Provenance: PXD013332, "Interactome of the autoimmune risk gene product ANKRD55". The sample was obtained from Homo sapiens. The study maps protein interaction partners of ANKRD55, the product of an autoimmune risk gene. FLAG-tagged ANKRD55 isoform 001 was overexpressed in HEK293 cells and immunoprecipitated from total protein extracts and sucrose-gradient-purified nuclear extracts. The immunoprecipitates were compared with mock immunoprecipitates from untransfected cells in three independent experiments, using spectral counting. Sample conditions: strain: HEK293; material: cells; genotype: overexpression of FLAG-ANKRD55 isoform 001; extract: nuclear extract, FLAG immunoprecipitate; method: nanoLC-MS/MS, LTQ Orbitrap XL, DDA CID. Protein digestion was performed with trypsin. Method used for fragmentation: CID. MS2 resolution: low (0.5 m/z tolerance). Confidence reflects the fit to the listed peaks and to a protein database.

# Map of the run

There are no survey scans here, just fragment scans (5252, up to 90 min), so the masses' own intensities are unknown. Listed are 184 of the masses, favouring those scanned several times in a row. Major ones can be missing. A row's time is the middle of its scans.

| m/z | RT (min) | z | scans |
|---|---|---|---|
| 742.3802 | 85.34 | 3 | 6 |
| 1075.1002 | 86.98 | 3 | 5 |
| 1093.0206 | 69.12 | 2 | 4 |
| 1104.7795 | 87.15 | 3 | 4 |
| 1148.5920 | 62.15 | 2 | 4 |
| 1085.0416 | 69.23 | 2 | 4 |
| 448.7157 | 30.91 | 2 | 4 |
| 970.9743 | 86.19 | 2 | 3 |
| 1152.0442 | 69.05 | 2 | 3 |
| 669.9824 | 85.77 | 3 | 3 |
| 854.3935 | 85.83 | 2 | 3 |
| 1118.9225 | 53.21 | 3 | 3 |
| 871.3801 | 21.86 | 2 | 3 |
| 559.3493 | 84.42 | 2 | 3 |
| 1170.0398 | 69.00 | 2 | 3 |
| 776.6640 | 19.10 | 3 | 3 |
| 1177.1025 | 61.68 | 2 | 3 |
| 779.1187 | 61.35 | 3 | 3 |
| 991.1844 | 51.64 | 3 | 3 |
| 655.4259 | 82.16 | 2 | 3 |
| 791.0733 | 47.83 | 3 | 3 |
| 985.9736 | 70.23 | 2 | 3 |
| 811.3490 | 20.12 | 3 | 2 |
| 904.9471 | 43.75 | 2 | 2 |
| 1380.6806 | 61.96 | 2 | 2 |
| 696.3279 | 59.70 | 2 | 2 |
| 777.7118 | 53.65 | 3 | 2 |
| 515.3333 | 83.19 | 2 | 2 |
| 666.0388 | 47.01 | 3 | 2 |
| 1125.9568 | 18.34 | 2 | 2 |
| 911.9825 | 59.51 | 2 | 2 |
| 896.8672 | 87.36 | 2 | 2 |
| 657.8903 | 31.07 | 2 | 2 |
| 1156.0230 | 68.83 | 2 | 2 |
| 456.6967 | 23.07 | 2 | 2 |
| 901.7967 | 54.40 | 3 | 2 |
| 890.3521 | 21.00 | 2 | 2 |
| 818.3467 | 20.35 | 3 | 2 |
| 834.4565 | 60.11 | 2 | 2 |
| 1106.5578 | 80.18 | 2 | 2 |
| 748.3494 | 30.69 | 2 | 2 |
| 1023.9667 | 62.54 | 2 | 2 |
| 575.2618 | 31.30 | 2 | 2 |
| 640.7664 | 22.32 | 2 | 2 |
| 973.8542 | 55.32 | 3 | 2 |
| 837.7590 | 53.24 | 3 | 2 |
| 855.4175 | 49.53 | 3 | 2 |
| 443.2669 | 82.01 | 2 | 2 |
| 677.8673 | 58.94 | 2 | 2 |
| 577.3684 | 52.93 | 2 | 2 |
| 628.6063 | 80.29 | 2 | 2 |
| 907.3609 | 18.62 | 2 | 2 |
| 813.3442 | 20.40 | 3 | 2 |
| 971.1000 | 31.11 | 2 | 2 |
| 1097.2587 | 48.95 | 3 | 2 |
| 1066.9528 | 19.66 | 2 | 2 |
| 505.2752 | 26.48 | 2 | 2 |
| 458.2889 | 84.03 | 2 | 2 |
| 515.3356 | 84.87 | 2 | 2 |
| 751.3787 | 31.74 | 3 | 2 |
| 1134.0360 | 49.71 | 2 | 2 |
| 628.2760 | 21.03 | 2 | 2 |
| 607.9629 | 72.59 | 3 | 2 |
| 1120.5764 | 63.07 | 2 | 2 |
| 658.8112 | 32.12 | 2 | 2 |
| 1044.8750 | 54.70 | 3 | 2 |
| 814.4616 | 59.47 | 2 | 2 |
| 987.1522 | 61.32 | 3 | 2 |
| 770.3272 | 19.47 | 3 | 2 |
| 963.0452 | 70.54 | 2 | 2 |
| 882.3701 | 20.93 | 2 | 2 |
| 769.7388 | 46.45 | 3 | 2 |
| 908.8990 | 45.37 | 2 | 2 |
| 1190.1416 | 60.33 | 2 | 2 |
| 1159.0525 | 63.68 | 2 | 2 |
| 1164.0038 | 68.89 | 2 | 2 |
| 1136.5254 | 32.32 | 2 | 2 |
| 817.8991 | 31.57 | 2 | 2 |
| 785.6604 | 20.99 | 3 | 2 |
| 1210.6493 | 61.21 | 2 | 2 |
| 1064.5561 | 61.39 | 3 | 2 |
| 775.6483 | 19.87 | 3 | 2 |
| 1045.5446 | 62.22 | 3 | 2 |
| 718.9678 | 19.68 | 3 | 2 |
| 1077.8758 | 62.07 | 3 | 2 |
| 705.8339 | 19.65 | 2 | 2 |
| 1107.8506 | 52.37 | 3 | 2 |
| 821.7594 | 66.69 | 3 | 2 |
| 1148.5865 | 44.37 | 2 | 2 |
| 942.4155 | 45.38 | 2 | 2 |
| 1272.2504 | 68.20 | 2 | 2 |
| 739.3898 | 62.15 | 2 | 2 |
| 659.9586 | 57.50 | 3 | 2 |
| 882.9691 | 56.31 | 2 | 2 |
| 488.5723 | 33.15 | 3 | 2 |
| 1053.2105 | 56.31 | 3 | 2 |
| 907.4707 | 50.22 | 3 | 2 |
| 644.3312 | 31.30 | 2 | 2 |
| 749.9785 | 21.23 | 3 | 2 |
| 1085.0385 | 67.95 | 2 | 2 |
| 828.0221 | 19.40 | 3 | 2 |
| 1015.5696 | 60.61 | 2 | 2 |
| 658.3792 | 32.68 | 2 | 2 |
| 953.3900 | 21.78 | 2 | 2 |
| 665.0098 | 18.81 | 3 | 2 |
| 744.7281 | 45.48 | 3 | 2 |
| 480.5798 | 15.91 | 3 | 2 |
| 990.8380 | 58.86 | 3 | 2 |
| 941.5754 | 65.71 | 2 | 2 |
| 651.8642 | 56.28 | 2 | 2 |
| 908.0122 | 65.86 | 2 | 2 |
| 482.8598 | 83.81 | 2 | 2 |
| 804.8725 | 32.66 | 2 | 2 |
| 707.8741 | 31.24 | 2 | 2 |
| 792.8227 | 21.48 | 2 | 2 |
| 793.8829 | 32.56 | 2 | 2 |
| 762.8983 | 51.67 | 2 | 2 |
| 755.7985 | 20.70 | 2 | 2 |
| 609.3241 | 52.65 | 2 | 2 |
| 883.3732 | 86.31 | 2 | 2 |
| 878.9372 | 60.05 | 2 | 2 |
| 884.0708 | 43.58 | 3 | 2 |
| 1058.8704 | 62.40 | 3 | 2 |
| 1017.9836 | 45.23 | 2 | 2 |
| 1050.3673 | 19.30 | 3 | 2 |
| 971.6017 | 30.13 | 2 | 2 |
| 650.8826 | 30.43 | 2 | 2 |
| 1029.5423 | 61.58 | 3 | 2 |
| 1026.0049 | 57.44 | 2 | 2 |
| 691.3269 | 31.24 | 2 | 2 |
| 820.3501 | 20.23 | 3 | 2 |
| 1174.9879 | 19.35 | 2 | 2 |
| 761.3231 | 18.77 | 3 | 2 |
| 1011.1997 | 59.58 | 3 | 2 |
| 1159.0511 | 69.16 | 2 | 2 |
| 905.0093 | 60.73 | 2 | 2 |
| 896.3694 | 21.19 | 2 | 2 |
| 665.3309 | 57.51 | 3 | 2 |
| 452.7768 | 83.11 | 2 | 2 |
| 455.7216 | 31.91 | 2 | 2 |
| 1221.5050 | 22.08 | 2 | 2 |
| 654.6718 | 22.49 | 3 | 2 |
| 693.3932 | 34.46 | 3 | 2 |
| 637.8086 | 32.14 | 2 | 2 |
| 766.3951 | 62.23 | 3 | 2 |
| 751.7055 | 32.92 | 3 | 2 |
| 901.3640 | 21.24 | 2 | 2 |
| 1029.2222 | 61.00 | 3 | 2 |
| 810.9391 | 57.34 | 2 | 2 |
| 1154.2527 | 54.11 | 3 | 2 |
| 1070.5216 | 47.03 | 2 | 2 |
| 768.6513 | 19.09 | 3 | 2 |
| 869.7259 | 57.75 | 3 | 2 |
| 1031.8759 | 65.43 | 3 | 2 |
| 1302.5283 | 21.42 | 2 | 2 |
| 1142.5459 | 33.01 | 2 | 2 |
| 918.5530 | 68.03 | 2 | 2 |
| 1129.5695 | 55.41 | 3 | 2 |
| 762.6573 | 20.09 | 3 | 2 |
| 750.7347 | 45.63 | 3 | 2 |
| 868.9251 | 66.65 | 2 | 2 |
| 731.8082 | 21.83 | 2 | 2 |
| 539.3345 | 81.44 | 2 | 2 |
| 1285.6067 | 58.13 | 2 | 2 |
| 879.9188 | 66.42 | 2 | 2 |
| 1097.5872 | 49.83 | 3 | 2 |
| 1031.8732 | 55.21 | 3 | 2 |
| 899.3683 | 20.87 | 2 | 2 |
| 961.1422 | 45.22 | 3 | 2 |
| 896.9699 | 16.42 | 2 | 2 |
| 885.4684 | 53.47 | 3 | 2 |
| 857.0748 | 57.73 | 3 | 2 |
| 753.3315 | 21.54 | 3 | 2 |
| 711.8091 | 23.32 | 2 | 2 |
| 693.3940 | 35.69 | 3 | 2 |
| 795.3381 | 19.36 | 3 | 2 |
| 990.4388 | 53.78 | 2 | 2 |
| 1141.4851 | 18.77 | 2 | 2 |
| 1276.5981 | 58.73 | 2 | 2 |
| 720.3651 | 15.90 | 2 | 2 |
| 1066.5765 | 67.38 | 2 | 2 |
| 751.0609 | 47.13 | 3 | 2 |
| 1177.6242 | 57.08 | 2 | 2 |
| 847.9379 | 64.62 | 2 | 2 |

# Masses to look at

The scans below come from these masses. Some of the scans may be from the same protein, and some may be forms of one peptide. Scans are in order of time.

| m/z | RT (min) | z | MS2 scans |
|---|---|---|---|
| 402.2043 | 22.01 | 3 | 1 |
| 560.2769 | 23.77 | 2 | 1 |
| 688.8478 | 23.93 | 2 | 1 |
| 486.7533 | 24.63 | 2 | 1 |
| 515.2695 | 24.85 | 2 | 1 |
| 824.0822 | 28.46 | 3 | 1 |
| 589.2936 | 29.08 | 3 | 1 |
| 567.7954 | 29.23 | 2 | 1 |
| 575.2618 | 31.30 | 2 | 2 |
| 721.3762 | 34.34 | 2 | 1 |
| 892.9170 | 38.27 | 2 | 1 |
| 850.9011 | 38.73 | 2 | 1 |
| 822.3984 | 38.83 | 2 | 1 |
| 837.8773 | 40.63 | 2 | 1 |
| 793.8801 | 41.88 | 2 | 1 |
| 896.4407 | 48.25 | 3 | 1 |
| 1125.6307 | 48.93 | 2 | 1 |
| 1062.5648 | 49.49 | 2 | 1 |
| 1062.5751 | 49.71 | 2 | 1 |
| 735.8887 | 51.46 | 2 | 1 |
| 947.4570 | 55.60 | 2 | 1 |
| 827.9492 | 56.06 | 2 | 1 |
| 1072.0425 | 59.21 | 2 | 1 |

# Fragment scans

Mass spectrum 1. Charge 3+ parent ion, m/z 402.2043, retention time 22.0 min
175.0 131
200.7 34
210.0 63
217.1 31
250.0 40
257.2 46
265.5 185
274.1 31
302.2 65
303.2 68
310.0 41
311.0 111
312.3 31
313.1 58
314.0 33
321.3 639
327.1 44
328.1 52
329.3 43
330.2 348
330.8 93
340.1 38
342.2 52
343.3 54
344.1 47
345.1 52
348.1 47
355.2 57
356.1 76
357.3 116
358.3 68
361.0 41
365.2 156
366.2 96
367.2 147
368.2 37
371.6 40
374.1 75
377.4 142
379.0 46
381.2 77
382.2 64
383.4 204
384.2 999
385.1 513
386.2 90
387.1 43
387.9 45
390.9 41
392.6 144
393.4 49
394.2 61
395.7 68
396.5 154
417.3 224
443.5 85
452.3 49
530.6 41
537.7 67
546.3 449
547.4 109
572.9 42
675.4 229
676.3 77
Top hit: MEREIEELR
Reliability: 50%
Source protein: Serine/threonine-protein kinase 3 (STK3, Q13188), if the peptide is right
Peak labels: 417.3 y3; 321.3 b5-H2O^2+ or y5-H2O^2+; 330.2 b5^2+ or y5^2+; 546.3 y4 or b4; 396.5 precursor-H2O^3+

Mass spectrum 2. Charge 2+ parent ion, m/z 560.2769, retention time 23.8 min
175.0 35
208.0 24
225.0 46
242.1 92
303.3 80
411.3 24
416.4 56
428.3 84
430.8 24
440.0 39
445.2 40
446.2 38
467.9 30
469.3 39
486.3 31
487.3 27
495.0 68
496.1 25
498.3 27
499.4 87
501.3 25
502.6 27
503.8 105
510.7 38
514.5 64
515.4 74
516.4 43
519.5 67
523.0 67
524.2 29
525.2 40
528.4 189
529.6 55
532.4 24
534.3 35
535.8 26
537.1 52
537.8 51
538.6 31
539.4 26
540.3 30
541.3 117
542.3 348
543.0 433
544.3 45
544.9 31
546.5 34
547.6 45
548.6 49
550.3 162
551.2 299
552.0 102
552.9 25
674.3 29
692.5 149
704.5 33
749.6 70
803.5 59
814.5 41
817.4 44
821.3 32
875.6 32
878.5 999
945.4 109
Top hit: LQE(+57.02)EM(+15.99)LQR
Reliability: 75%
Source protein: Vimentin (VIM, P08670), if the peptide is right
Peak labels: 303.3 y2; 416.4 y3; 692.5 y5; 878.5 y6; 503.8 y7^2+; 242.1 b2; 428.3 b3; 704.5 b5; 817.4 b6; 945.4 b7; 674.3 y5-H2O; 411.3 b3-NH3; 540.3 b4-NH3; 551.2 precursor-H2O^2+

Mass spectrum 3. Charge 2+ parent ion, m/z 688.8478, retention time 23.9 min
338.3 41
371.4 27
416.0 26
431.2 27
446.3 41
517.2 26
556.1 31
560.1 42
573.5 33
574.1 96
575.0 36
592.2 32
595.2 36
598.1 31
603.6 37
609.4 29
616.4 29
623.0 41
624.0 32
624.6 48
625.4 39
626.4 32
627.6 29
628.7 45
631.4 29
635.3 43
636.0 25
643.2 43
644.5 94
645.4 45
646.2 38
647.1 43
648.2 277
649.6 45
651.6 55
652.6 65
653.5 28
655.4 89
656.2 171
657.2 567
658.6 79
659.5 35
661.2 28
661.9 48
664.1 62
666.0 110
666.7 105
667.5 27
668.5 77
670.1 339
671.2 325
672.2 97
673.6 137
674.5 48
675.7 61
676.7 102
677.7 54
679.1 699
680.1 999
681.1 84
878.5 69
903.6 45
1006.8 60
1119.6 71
Top hit: EKLQE(+57.02)EM(+15.99)LQR
Reliability: 45%
Also possible: EKLQEE(+57.02)M(+15.99)LQR (10%)
Source protein: Vimentin (VIM, P08670), if the peptide is right
Peak labels under the best match: 878.5 y6; 1119.6 y8; 371.4 b3; 668.5 b5-NH3; 680.1 precursor-H2O^2+

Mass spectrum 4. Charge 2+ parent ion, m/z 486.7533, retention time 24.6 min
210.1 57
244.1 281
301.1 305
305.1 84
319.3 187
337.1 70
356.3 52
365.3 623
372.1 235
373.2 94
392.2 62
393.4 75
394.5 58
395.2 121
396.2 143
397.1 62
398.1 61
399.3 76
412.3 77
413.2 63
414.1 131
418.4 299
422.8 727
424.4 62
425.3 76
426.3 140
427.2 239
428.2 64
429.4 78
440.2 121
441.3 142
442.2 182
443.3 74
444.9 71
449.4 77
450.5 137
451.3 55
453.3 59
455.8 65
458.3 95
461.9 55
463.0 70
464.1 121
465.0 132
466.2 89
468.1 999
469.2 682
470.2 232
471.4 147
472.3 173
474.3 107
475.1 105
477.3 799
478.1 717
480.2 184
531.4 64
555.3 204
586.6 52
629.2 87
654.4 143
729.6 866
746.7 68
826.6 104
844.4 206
Top hit: GADPTLVD(+57.02)K
Reliability: 75%
Source protein: Ankyrin repeat domain-containing protein 55 (ANKRD55, Q3KP44), if the peptide is right
Peak labels: 319.3 y2; 418.4 y3; 531.4 y4; 729.6 y6; 365.3 y6^2+; 844.4 y7; 422.8 y7^2+; 458.3 y8^2+; 244.1 b3; 442.2 b5; 555.3 b6; 654.4 b7; 826.6 b8 or y7-H2O; 477.3 precursor-H2O^2+; 443.3 b5 13C

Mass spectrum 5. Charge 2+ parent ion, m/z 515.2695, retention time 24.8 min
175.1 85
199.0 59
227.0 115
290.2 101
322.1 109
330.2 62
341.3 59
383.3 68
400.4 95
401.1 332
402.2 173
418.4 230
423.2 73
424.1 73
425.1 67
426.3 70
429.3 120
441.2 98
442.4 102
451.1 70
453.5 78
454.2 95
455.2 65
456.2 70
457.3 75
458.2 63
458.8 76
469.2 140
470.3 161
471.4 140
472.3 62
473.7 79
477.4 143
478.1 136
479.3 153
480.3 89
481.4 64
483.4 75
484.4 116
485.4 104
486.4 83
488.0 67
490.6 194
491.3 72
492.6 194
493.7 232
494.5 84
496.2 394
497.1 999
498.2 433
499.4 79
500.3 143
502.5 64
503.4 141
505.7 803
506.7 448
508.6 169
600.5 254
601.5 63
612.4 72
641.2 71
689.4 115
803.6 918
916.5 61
Top hit: ILND(+57.02)VQDR
Reliability: 75%
Source protein: ATP-dependent RNA helicase DDX39A (DDX39A, O00148) (or a close relative), if the peptide is right
Peak labels: 175.1 y1; 290.2 y2; 418.4 y3; 689.4 y5; 803.6 y6; 916.5 y7; 458.8 y7^2+; 341.3 b3; 612.4 b5; 400.4 y3-H2O; 500.3 y4-NH3

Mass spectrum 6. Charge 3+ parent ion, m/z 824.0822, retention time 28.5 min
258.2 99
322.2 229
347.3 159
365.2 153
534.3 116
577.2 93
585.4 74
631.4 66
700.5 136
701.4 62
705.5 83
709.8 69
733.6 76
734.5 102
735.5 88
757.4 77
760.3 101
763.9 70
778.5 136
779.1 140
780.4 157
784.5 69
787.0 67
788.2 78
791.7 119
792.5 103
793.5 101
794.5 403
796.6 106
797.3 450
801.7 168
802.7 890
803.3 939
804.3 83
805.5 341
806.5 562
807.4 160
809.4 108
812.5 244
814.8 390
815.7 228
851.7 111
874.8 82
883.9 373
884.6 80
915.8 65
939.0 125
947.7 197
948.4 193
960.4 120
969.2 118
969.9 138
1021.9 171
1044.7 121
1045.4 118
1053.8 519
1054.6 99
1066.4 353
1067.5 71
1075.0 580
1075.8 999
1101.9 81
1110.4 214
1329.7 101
Top hit: HNIPDKN(+0.98)GRLPLHAATAEPDM(+15.99)R
Reliability: 25%
Source protein: Ankyrin repeat domain-containing protein 55 (ANKRD55, Q3KP44), if the peptide is right
Peak labels: 322.2 y2; 534.3 y4; 797.3 y14^2+; 883.9 y16^2+; 947.7 y17^2+; 1053.8 y19^2+; 1110.4 y20^2+; 778.5 y21^3+; 365.2 b3; 577.2 b5; 705.5 b6; 969.2 b18^2+; 1075.0 b20^2+; 1044.7 y19-H2O^2+; 347.3 b3-H2O; 803.3 b7-NH3; 809.4 b15-H2O^2+; 804.3 b7-NH3 13C

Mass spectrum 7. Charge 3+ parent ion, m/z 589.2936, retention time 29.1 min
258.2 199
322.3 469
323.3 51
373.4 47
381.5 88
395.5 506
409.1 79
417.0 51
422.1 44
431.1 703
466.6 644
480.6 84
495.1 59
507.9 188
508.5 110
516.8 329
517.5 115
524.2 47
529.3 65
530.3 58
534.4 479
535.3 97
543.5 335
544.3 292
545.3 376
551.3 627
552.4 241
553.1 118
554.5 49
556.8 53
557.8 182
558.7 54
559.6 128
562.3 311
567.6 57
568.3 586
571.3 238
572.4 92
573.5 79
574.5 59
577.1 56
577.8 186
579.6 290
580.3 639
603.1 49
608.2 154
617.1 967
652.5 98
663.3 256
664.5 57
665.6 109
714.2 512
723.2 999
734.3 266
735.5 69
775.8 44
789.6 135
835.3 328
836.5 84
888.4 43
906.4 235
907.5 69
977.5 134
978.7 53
Top hit: N(+0.98)GRLPLHAATAEPDM(+15.99)R
Reliability: 85%
Source protein: Ankyrin repeat domain-containing protein 55 (ANKRD55, Q3KP44)
Peak labels: 322.3 y2; 534.4 y4; 663.3 y5; 734.3 y6; 835.3 y7; 906.4 y8; 977.5 y9; 557.8 y10^2+; 551.3 y15^3+; 652.5 b6; 395.5 b7^2+; 431.1 b8^2+; 466.6 b9^2+; 516.8 b10^2+; 617.1 b12^2+; 665.6 b13^2+; 723.2 b14^2+; 888.4 y8-H2O; 507.9 b10-H2O^2+; 543.5 b11-H2O^2+; 535.3 y4 13C; 664.5 y5 13C; 735.5 y6 13C; 836.5 y7 13C; 907.5 y8 13C; 978.7 y9 13C

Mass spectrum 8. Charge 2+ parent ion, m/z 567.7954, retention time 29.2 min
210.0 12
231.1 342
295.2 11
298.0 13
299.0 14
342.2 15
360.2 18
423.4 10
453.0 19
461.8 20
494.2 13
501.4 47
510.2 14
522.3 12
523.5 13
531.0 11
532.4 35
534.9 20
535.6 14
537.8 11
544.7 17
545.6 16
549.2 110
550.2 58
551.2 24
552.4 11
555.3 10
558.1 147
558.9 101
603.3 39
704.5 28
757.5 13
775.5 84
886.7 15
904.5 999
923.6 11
Top hit: LPLHAATAEPD
Reliability: 99%
Source protein: Ankyrin repeat domain-containing protein 55 (ANKRD55, Q3KP44)
Peak labels: 231.1 y2; 360.2 y3; 704.5 b7; 775.5 b8; 904.5 b9; 501.4 b10^2+

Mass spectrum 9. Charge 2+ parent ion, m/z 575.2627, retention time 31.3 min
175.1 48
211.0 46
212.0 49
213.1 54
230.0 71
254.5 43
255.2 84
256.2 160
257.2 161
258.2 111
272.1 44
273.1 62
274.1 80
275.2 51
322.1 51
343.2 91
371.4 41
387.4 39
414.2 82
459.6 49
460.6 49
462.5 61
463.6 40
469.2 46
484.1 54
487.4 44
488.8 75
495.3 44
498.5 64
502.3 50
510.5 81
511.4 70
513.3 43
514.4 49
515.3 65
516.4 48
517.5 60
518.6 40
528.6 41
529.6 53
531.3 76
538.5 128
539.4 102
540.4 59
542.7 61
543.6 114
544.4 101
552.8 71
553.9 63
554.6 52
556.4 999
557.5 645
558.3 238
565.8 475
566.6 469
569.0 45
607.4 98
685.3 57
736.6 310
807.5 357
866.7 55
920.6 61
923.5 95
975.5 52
Top hit: DNLAED(+57.02)IM(+15.99)R
Reliability: 70%
Also possible: DNLAE(+57.02)DIM(+15.99)R (5%)
Source protein: Vimentin (VIM, P08670), if the peptide is right
Peak labels under the best match: 607.4 y4; 736.6 y5; 807.5 y6; 920.6 y7; 230.0 b2; 343.2 b3; 414.2 b4; 543.6 b5; 975.5 b8; 212.0 b2-H2O; 213.1 b2-NH3; 565.8 precursor-H2O^2+

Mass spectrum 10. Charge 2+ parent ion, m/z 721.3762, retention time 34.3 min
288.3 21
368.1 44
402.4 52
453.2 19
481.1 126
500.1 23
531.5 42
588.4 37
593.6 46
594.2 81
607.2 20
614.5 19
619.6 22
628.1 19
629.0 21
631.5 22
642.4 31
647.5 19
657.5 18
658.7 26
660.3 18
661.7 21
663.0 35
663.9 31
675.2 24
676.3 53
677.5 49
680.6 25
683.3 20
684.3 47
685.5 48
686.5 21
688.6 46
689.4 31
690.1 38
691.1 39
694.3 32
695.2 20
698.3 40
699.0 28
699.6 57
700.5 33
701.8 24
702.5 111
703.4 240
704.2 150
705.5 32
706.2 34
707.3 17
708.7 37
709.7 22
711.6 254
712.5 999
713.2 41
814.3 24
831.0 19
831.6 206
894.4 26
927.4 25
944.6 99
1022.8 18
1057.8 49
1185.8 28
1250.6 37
Top hit: QQQLLNE(+57.02)ENLR
Reliability: 65%
Also possible: QQQLLNEE(+57.02)NLR (5%)
Source protein: ATPase family AAA domain-containing protein 3A (ATAD3A, Q9NVI7) (or a close relative), if the peptide is right
Peak labels under the best match: 288.3 y2; 402.4 y3; 531.5 y4; 831.6 y6; 944.6 y7; 1057.8 y8; 1185.8 y9; 712.5 precursor-H2O^2+

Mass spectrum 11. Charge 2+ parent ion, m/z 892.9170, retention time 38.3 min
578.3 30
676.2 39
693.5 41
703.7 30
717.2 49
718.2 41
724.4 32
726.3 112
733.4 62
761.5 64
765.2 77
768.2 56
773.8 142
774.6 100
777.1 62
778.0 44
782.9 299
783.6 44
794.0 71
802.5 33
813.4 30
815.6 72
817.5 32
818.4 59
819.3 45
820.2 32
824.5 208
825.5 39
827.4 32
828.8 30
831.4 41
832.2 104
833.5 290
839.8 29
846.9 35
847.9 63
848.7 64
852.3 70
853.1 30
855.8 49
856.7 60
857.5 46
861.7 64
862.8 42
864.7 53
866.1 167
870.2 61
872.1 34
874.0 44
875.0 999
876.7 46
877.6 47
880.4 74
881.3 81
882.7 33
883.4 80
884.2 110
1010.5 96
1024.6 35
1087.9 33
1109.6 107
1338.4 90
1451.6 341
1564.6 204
Top hit: YREEDTSEVNDIITT
Reliability: 99%
Source protein: Ankyrin repeat domain-containing protein 55 (ANKRD55, Q3KP44)
Peak labels: 578.3 b4; 881.3 b7; 1010.5 b8; 1109.6 b9; 1338.4 b11; 1451.6 b12; 726.3 b12^2+; 1564.6 b13; 782.9 b13^2+; 833.5 b14^2+; 777.1 b6-NH3; 824.5 b14-H2O^2+; 884.2 precursor-H2O^2+

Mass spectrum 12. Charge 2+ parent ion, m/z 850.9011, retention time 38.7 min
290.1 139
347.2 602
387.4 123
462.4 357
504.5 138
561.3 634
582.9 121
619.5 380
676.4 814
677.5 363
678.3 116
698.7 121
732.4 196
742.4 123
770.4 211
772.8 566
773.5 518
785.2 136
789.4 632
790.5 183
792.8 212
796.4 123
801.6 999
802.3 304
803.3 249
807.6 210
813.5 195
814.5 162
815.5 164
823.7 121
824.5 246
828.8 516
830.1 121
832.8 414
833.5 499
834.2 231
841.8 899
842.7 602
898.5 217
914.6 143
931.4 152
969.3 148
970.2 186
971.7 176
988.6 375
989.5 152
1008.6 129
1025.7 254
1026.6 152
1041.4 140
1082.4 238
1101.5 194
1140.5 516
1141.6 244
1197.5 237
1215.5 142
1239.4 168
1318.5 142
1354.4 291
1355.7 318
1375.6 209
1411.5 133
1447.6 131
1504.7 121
Top hit: VPEC(+57.02)NLQALDVDD(+57.02)R
Reliability: 45%
Also possible: VPEC(+57.02)NLQALDVD(+57.02)DR (25%)
Source protein: Ankyrin repeat domain-containing protein 55 (ANKRD55, Q3KP44), if the peptide is right
Peak labels under the best match: 347.2 y2; 462.4 y3; 561.3 y4; 676.4 y5; 789.4 y6; 988.6 y8; 1101.5 y9; 1215.5 y10; 1375.6 y11; 1504.7 y12; 801.6 y13^2+; 1025.7 b9; 1140.5 b10; 824.5 b7-NH3; 1008.6 b9-NH3; 841.8 precursor-H2O^2+; 677.5 y5 13C; 790.5 y6 13C; 989.5 y8 13C; 1026.6 b9 13C; 1141.6 b10 13C

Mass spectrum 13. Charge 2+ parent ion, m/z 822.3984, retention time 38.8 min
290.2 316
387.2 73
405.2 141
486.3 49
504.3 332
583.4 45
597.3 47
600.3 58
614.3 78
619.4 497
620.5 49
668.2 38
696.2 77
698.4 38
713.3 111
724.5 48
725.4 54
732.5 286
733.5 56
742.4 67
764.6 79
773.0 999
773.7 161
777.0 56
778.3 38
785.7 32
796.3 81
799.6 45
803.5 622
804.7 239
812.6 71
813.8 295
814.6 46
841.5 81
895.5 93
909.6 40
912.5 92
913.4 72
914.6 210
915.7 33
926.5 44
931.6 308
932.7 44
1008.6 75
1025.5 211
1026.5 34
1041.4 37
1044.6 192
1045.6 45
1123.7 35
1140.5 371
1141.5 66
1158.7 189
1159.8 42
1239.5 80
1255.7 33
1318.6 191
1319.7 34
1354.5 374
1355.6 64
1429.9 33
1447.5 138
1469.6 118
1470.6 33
Top hit: VPEC(+57.02)NLQALDVDDR
Reliability: 90%
Source protein: Ankyrin repeat domain-containing protein 55 (ANKRD55, Q3KP44)
Peak labels: 290.2 y2; 405.2 y3; 504.3 y4; 619.4 y5; 732.5 y6; 803.5 y7; 931.6 y8; 1044.6 y9; 1158.7 y10; 1318.6 y11; 1447.5 y12; 724.5 y12^2+; 773.0 y13^2+; 600.3 b5; 713.3 b6; 841.5 b7; 912.5 b8; 1025.5 b9; 1140.5 b10; 1239.5 b11; 1354.5 b12; 1469.6 b13; 387.2 y3-H2O; 914.6 y8-NH3; 583.4 b5-NH3; 696.2 b6-NH3; 895.5 b8-NH3; 1008.6 b9-NH3; 1123.7 b10-NH3; 620.5 y5 13C; 733.5 y6 13C; 915.7 y8-NH3 13C; 932.7 y8 13C; 1045.6 y9 13C; 1159.8 y10 13C; 1319.7 y11 13C; 1355.6 b12 13C; 1470.6 b13 13C

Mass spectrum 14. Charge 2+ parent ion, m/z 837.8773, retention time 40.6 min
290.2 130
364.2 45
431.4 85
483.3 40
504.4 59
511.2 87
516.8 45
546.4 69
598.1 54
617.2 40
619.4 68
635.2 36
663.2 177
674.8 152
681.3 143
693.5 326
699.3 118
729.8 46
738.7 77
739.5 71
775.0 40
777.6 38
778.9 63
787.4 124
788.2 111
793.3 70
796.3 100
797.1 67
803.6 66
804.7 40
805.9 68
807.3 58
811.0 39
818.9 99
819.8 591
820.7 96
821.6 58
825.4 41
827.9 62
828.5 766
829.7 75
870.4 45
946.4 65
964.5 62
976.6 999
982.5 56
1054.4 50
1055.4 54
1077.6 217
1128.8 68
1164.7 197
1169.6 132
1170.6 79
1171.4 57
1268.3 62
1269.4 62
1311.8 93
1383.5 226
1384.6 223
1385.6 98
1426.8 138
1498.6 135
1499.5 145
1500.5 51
Top hit: TM(+15.99)DFSTPSVFDQQR
Reliability: 99%
Source protein: Ankyrin repeat domain-containing protein 55 (ANKRD55, Q3KP44)
Peak labels: 431.4 y3; 546.4 y4; 693.5 y5; 976.6 y8; 1077.6 y9; 1164.7 y10; 1311.8 y11; 1426.8 y12; 787.4 y13^2+; 364.2 b3; 511.2 b4; 699.3 b6; 982.5 b9; 681.3 b6-H2O; 964.5 b9-H2O; 483.3 a4; 828.5 precursor-H2O^2+

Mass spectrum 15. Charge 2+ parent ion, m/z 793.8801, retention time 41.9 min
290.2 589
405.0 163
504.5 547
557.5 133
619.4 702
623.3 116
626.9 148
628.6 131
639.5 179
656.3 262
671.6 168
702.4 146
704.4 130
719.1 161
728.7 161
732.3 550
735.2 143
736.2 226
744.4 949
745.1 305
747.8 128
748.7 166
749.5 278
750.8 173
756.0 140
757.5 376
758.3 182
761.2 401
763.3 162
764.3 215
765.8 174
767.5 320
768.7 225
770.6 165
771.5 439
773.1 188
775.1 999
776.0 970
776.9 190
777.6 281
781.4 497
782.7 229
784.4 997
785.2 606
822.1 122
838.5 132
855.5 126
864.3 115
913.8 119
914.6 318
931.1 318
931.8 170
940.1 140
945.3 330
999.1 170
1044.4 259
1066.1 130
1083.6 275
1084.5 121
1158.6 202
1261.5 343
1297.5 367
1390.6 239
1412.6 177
Relative to scan 13, this peptide measures about 57.04 Da lighter. Recurring here: scan 13's y2, y3, y4, y5, y6, y9 and y10. Moved by the same mass: that scan's b6 to 656.3, b7 to 784.4, b8 to 855.5, b10 to 1083.6, b12 to 1297.5.
Top hit: VPECNLQALDVDDR
Reliability: 99%
Source protein: Ankyrin repeat domain-containing protein 55 (ANKRD55, Q3KP44)
Peak labels: 290.2 y2; 405.0 y3; 504.5 y4; 619.4 y5; 732.3 y6; 1044.4 y9; 1158.6 y10; 1261.5 y11; 1390.6 y12; 744.4 y13^2+; 656.3 b6; 784.4 b7; 855.5 b8; 1083.6 b10; 1297.5 b12; 1412.6 b13; 639.5 b6-NH3; 1084.5 b10 13C

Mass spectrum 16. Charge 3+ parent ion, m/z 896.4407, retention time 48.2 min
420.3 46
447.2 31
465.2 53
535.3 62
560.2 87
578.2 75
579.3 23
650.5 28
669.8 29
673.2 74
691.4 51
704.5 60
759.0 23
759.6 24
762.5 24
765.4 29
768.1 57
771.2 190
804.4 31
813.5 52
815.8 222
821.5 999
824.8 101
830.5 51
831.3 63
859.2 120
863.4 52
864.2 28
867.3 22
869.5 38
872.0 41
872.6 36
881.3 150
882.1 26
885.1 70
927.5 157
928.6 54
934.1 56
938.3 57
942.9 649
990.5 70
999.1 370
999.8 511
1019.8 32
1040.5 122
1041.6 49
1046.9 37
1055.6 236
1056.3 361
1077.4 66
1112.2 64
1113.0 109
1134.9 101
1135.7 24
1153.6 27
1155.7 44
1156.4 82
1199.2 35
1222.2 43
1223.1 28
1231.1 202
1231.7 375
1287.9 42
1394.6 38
Top hit: ILC(+47.98)SIILSHHQGPSIINYDDESGK
Reliability: 90%
Source protein: Ankyrin repeat domain-containing protein 55 (ANKRD55, Q3KP44)
Peak labels: 420.3 y4; 535.3 y5; 813.5 y7; 927.5 y8; 1040.5 y9; 1153.6 y10; 1394.6 y13; 830.5 y15^2+; 942.9 y17^2+; 999.1 y18^2+; 1055.6 y19^2+; 1112.2 y20^2+; 1155.7 y21^2+; 1231.1 y22^2+; 1287.9 y23^2+; 859.2 y23^3+; 465.2 b4; 578.2 b5; 691.4 b6; 804.4 b7; 768.1 b14^2+; 824.8 b15^2+; 881.3 b16^2+; 1134.9 b20^2+; 1199.2 b21^2+; 447.2 b4-H2O; 560.2 b5-H2O; 579.3 b5 13C; 928.6 y8 13C; 1041.6 y9 13C

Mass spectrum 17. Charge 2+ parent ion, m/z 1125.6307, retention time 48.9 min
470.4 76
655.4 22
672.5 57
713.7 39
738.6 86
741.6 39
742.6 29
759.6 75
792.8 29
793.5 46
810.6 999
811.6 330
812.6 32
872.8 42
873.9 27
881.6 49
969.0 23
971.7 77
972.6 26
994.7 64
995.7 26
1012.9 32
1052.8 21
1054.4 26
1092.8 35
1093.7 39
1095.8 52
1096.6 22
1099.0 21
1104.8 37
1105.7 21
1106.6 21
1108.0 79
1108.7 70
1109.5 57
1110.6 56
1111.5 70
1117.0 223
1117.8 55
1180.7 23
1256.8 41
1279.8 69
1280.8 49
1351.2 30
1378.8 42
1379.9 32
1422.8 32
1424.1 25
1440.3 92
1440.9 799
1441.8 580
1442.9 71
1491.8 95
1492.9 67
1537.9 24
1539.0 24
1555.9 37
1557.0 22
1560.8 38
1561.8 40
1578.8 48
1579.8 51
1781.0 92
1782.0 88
Top hit: LLSRPQDALEGVVLSPSLEAR
Reliability: 99%
Source protein: ATPase family AAA domain-containing protein 3A (ATAD3A, Q9NVI7)
Peak labels: 672.5 y6; 759.6 y7; 872.8 y8; 971.7 y9; 1256.8 y12; 1440.9 y14; 1555.9 y15; 1781.0 y17; 1012.9 y19^2+; 810.6 b7; 881.6 b8; 994.7 b9; 1180.7 b11; 1279.8 b12; 1378.8 b13; 1491.8 b14; 1578.8 b15; 655.4 y6-NH3; 741.6 y7-H2O; 1052.8 y10-H2O; 1422.8 y14-H2O; 1537.9 y15-H2O; 793.5 b7-NH3; 1106.6 b10-NH3; 1560.8 b15-H2O; 1117.0 precursor-H2O^2+; 811.6 b7 13C; 873.9 y8 13C; 972.6 y9 13C; 995.7 b9 13C; 1280.8 b12 13C; 1379.9 b13 13C; 1441.8 y14 13C; 1492.9 b14 13C; 1557.0 y15 13C; 1579.8 b15 13C; 1782.0 y17 13C

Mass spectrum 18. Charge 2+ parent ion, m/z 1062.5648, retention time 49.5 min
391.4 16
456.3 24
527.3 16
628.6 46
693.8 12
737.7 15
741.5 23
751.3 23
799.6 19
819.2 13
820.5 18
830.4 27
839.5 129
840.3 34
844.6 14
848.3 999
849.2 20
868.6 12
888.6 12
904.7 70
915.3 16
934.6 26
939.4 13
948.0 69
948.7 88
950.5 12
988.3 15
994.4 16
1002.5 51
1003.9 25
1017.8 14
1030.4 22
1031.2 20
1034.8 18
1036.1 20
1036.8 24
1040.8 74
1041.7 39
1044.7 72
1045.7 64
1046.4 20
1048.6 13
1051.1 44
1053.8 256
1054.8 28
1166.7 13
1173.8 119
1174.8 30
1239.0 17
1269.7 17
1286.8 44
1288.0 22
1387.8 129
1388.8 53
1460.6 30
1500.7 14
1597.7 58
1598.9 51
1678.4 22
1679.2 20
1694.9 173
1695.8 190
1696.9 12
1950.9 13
Top hit: TQSLPPITLGNNFLTASH(+57.02)R
Reliability: 70%
Source protein: Ankyrin repeat domain-containing protein 55 (ANKRD55, Q3KP44), if the peptide is right
Peak labels: 456.3 y3; 628.6 y5; 741.5 y6; 1002.5 y8; 1173.8 y10; 1286.8 y11; 1387.8 y12; 751.3 y13^2+; 1694.9 y15; 848.3 y15^2+; 904.7 y16^2+; 948.0 y17^2+; 934.6 b9-NH3; 1053.8 precursor-H2O^2+; 1174.8 y10 13C; 1388.8 y12 13C; 1695.8 y15 13C

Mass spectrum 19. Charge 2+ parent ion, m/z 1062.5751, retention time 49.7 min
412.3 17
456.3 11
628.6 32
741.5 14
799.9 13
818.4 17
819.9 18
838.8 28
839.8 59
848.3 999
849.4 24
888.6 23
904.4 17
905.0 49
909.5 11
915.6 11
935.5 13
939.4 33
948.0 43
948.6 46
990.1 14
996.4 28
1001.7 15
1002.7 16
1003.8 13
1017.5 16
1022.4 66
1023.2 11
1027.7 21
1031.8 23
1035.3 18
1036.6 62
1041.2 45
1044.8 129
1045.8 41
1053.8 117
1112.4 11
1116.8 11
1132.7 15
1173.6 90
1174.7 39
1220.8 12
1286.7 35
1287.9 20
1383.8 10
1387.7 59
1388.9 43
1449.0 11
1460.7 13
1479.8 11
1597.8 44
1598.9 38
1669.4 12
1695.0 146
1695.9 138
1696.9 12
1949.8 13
Top hit: TQSLPPITLGNNFLTASH(+57.02)R
Reliability: 40%
Source protein: Ankyrin repeat domain-containing protein 55 (ANKRD55, Q3KP44), if the peptide is right
Peak labels: 456.3 y3; 628.6 y5; 741.5 y6; 888.6 y7; 1173.6 y10; 1286.7 y11; 1387.7 y12; 1695.0 y15; 848.3 y15^2+; 948.0 y17^2+; 1383.8 b13; 1053.8 precursor-H2O^2+; 1174.7 y10 13C; 1287.9 y11 13C; 1388.9 y12 13C; 1695.9 y15 13C

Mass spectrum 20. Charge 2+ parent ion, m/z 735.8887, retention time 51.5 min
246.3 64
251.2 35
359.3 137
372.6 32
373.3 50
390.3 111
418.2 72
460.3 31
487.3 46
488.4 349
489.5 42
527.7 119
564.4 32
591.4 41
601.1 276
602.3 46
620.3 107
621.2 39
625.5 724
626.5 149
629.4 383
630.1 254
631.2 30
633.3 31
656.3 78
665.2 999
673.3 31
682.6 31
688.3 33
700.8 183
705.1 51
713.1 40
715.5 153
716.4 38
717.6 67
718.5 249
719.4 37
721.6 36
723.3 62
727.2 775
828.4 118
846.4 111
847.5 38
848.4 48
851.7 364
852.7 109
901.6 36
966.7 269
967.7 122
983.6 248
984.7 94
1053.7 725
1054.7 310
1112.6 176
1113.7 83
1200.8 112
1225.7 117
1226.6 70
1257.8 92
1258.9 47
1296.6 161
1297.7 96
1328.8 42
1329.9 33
Top hit: AAAGFSDIIHELAR
Reliability: 99%
Source protein: Ankyrin repeat domain-containing protein 55 (ANKRD55, Q3KP44)
Peak labels: 246.3 y2; 359.3 y3; 488.4 y4; 625.5 y5; 851.7 y7; 966.7 y8; 1053.7 y9; 527.7 y9^2+; 1200.8 y10; 601.1 y10^2+; 1257.8 y11; 629.4 y11^2+; 1328.8 y12; 665.2 y12^2+; 700.8 y13^2+; 620.3 b7; 846.4 b9; 983.6 b10; 1112.6 b11; 1225.7 b12; 487.3 b6-H2O; 715.5 b8-H2O; 390.3 a5; 727.2 precursor-H2O^2+; 489.5 y4 13C; 621.2 b7 13C; 626.5 y5 13C; 716.4 b8-H2O 13C; 847.5 b9 13C; 852.7 y7 13C; 967.7 y8 13C; 984.7 b10 13C; 1054.7 y9 13C; 1113.7 b11 13C; 1226.6 b12 13C; 1258.9 y11 13C; 1329.9 y12 13C

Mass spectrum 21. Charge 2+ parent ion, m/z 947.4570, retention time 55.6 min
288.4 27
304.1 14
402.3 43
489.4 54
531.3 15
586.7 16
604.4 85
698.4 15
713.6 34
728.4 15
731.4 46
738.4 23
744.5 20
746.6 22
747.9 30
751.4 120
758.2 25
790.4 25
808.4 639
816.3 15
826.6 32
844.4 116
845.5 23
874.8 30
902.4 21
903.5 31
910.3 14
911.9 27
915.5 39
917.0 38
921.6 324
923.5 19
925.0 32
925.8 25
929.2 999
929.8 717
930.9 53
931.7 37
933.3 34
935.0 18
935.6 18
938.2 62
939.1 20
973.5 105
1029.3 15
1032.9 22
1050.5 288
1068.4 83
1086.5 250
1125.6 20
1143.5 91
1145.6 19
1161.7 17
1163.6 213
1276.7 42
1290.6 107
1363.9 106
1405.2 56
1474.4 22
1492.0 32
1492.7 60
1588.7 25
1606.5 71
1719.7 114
Top hit: AECVQSLLELGM(+15.99)DSNLR
Reliability: 99%
Source protein: Ankyrin repeat domain-containing protein 55 (ANKRD55, Q3KP44)
Peak labels: 288.4 y2; 402.3 y3; 489.4 y4; 604.4 y5; 751.4 y6; 808.4 y7; 921.6 y8; 1050.5 y9; 1163.6 y10; 1276.7 y11; 1363.9 y12; 746.6 y13^2+; 304.1 b3; 531.3 b5; 731.4 b7; 844.4 b8; 973.5 b9; 1086.5 b10; 1143.5 b11; 1290.6 b12; 1492.7 b14; 1719.7 b16; 790.4 y7-H2O; 903.5 y8-H2O; 1145.6 y10-H2O; 826.6 b8-H2O; 1068.4 b10-H2O; 1125.6 b11-H2O; 1588.7 b15-H2O; 845.5 b8 13C

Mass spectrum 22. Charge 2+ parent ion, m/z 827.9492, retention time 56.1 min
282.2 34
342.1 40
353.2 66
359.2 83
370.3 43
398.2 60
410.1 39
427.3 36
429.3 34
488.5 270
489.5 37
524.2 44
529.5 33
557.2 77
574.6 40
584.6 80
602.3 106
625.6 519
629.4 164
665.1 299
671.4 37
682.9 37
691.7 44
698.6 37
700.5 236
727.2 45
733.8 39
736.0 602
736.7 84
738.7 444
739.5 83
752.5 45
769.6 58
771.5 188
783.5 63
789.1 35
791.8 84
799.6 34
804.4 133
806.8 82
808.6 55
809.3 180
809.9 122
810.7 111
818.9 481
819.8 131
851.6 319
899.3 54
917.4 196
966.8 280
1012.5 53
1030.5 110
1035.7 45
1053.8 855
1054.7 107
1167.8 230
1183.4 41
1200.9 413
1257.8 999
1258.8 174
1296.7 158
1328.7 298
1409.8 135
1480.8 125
Against scan 20, the neutral mass is about 184.12 Da heavier. Shared peaks include scan 20's y8, y9, y10, y11, y11^2+, y12, y12^2+ and y13^2+. Shifted by that mass: scan 20's b7 to 804.4 (b9 here), b9 to 1030.5 (b11 here), b10 to 1167.8 (b12 here), b11 to 1296.7 (b13 here), b12 to 1409.8 (b14 here).
Top hit: IAAAAGFSDIIHELAR
Reliability: 99%
Source protein: Ankyrin repeat domain-containing protein 55 (ANKRD55, Q3KP44)
Peak labels: 359.2 y3; 488.5 y4; 625.6 y5; 738.7 y6; 851.6 y7; 966.8 y8; 1053.8 y9; 1200.9 y10; 1257.8 y11; 629.4 y11^2+; 1328.7 y12; 665.1 y12^2+; 700.5 y13^2+; 736.0 y14^2+; 771.5 y15^2+; 398.2 b5; 602.3 b7; 804.4 b9; 917.4 b10; 1030.5 b11; 1167.8 b12; 1296.7 b13; 1409.8 b14; 1480.8 b15; 1035.7 y9-H2O; 727.2 y14-H2O^2+; 671.4 b8-H2O; 370.3 a5; 427.3 a6; 574.6 a7; 818.9 precursor-H2O^2+; 489.5 y4 13C; 739.5 y6 13C; 1054.7 y9 13C; 1258.8 y11 13C

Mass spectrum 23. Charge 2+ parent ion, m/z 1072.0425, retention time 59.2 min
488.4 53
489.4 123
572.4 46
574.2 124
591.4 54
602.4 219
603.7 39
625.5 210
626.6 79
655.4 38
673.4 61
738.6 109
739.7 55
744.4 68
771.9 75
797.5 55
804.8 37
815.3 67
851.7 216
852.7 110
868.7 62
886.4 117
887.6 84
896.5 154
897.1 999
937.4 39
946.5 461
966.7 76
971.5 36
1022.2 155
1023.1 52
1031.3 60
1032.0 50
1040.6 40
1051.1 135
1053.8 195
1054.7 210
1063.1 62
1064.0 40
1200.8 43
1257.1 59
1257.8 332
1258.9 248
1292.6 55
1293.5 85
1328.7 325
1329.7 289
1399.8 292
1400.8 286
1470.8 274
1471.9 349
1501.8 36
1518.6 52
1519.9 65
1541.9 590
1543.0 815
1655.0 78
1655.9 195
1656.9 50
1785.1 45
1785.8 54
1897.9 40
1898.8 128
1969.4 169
Relative to scan 22, this peptide measures about 488.19 Da heavier. The peaks in common include that scan's y5, y6, y7, y8, y9, y10, y11 and y12. Moved by the same mass: that scan's b5 to 886.4 (b9 here), b9 to 1292.6 (b13 here), b12 to 1655.9 (b16 here), b13 to 1785.1 (b17 here), b14 to 1897.9 (b18 here).
Top hit: TC(+47.98)VHIAAAAGFSDIIHELAR
Reliability: 85%
Source protein: Ankyrin repeat domain-containing protein 55 (ANKRD55, Q3KP44)
Peak labels: 488.4 y4; 625.5 y5; 738.6 y6; 851.7 y7; 966.7 y8; 1053.8 y9; 1200.8 y10; 1257.8 y11; 1328.7 y12; 1399.8 y13; 1470.8 y14; 1541.9 y15; 1655.0 y16; 896.5 y17^2+; 946.5 y18^2+; 489.4 b4; 602.4 b5; 673.4 b6; 744.4 b7; 815.3 b8; 886.4 b9; 1292.6 b13; 1655.9 b16; 1785.1 b17; 1897.9 b18; 655.4 b6-H2O; 797.5 b8-H2O; 868.7 b9-H2O; 574.2 a5; 1063.1 precursor-H2O^2+; 626.6 y5 13C; 739.7 y6 13C; 852.7 y7 13C; 887.6 b9 13C; 1258.9 y11 13C; 1329.7 y12 13C; 1400.8 y13 13C; 1656.9 b16 13C

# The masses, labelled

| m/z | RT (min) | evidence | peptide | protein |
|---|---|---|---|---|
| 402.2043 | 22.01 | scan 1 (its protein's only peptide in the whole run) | MEREIEELR (only a guess) | STK3, if the peptide is right (rests on one peptide) |
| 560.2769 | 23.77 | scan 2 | LQE(+57.02)EM(+15.99)LQR (uncertain) | VIM, if the peptide is right |
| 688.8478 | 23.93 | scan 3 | EKLQE(+57.02)EM(+15.99)LQR (only a guess) | VIM, if the peptide is right |
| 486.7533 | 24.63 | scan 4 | GADPTLVD(+57.02)K (uncertain) | ANKRD55, if the peptide is right |
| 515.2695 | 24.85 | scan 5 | ILND(+57.02)VQDR (uncertain) | DDX39A (or a close relative), if the peptide is right |
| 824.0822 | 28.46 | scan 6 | HNIPDKN(+0.98)GRLPLHAATAEPDM(+15.99)R (only a guess) | ANKRD55, if the peptide is right |
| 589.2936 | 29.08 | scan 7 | N(+0.98)GRLPLHAATAEPDM(+15.99)R | ANKRD55 |
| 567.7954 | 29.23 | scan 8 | LPLHAATAEPD | ANKRD55 |
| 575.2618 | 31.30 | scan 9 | DNLAED(+57.02)IM(+15.99)R (uncertain) | VIM, if the peptide is right |
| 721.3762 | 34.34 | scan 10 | QQQLLNE(+57.02)ENLR (uncertain) | ATAD3A (or a close relative), if the peptide is right |
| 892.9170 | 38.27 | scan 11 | YREEDTSEVNDIITT | ANKRD55 |
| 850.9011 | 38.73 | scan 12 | VPEC(+57.02)NLQALDVDD(+57.02)R (only a guess) | ANKRD55, if the peptide is right |
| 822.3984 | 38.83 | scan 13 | VPEC(+57.02)NLQALDVDDR | ANKRD55 |
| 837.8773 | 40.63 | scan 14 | TM(+15.99)DFSTPSVFDQQR | ANKRD55 |
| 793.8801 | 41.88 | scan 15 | VPECNLQALDVDDR | ANKRD55 |
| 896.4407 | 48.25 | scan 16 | ILC(+47.98)SIILSHHQGPSIINYDDESGK | ANKRD55 |
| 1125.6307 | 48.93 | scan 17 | LLSRPQDALEGVVLSPSLEAR | ATAD3A |
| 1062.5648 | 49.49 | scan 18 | TQSLPPITLGNNFLTASH(+57.02)R (uncertain) | ANKRD55, if the peptide is right |
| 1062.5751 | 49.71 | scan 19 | TQSLPPITLGNNFLTASH(+57.02)R (only a guess) | ANKRD55, if the peptide is right |
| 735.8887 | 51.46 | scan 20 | AAAGFSDIIHELAR | ANKRD55 |
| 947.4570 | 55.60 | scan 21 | AECVQSLLELGM(+15.99)DSNLR | ANKRD55 |
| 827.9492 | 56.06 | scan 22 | IAAAAGFSDIIHELAR | ANKRD55 |
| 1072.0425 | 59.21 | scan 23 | TC(+47.98)VHIAAAAGFSDIIHELAR | ANKRD55 |

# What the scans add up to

- Scans 7, 8, 11, 13, 14, 15, 16, 20, 21, 22 and 23: 10 peptides of Ankyrin repeat domain-containing protein 55 (ANKRD55, Q3KP44). These scans cover residues 6-19, 126-141, 209-266, 278-294 and 370-384 of its 614 residues. Scans 4, 6, 12, 18 and 19 may belong here too.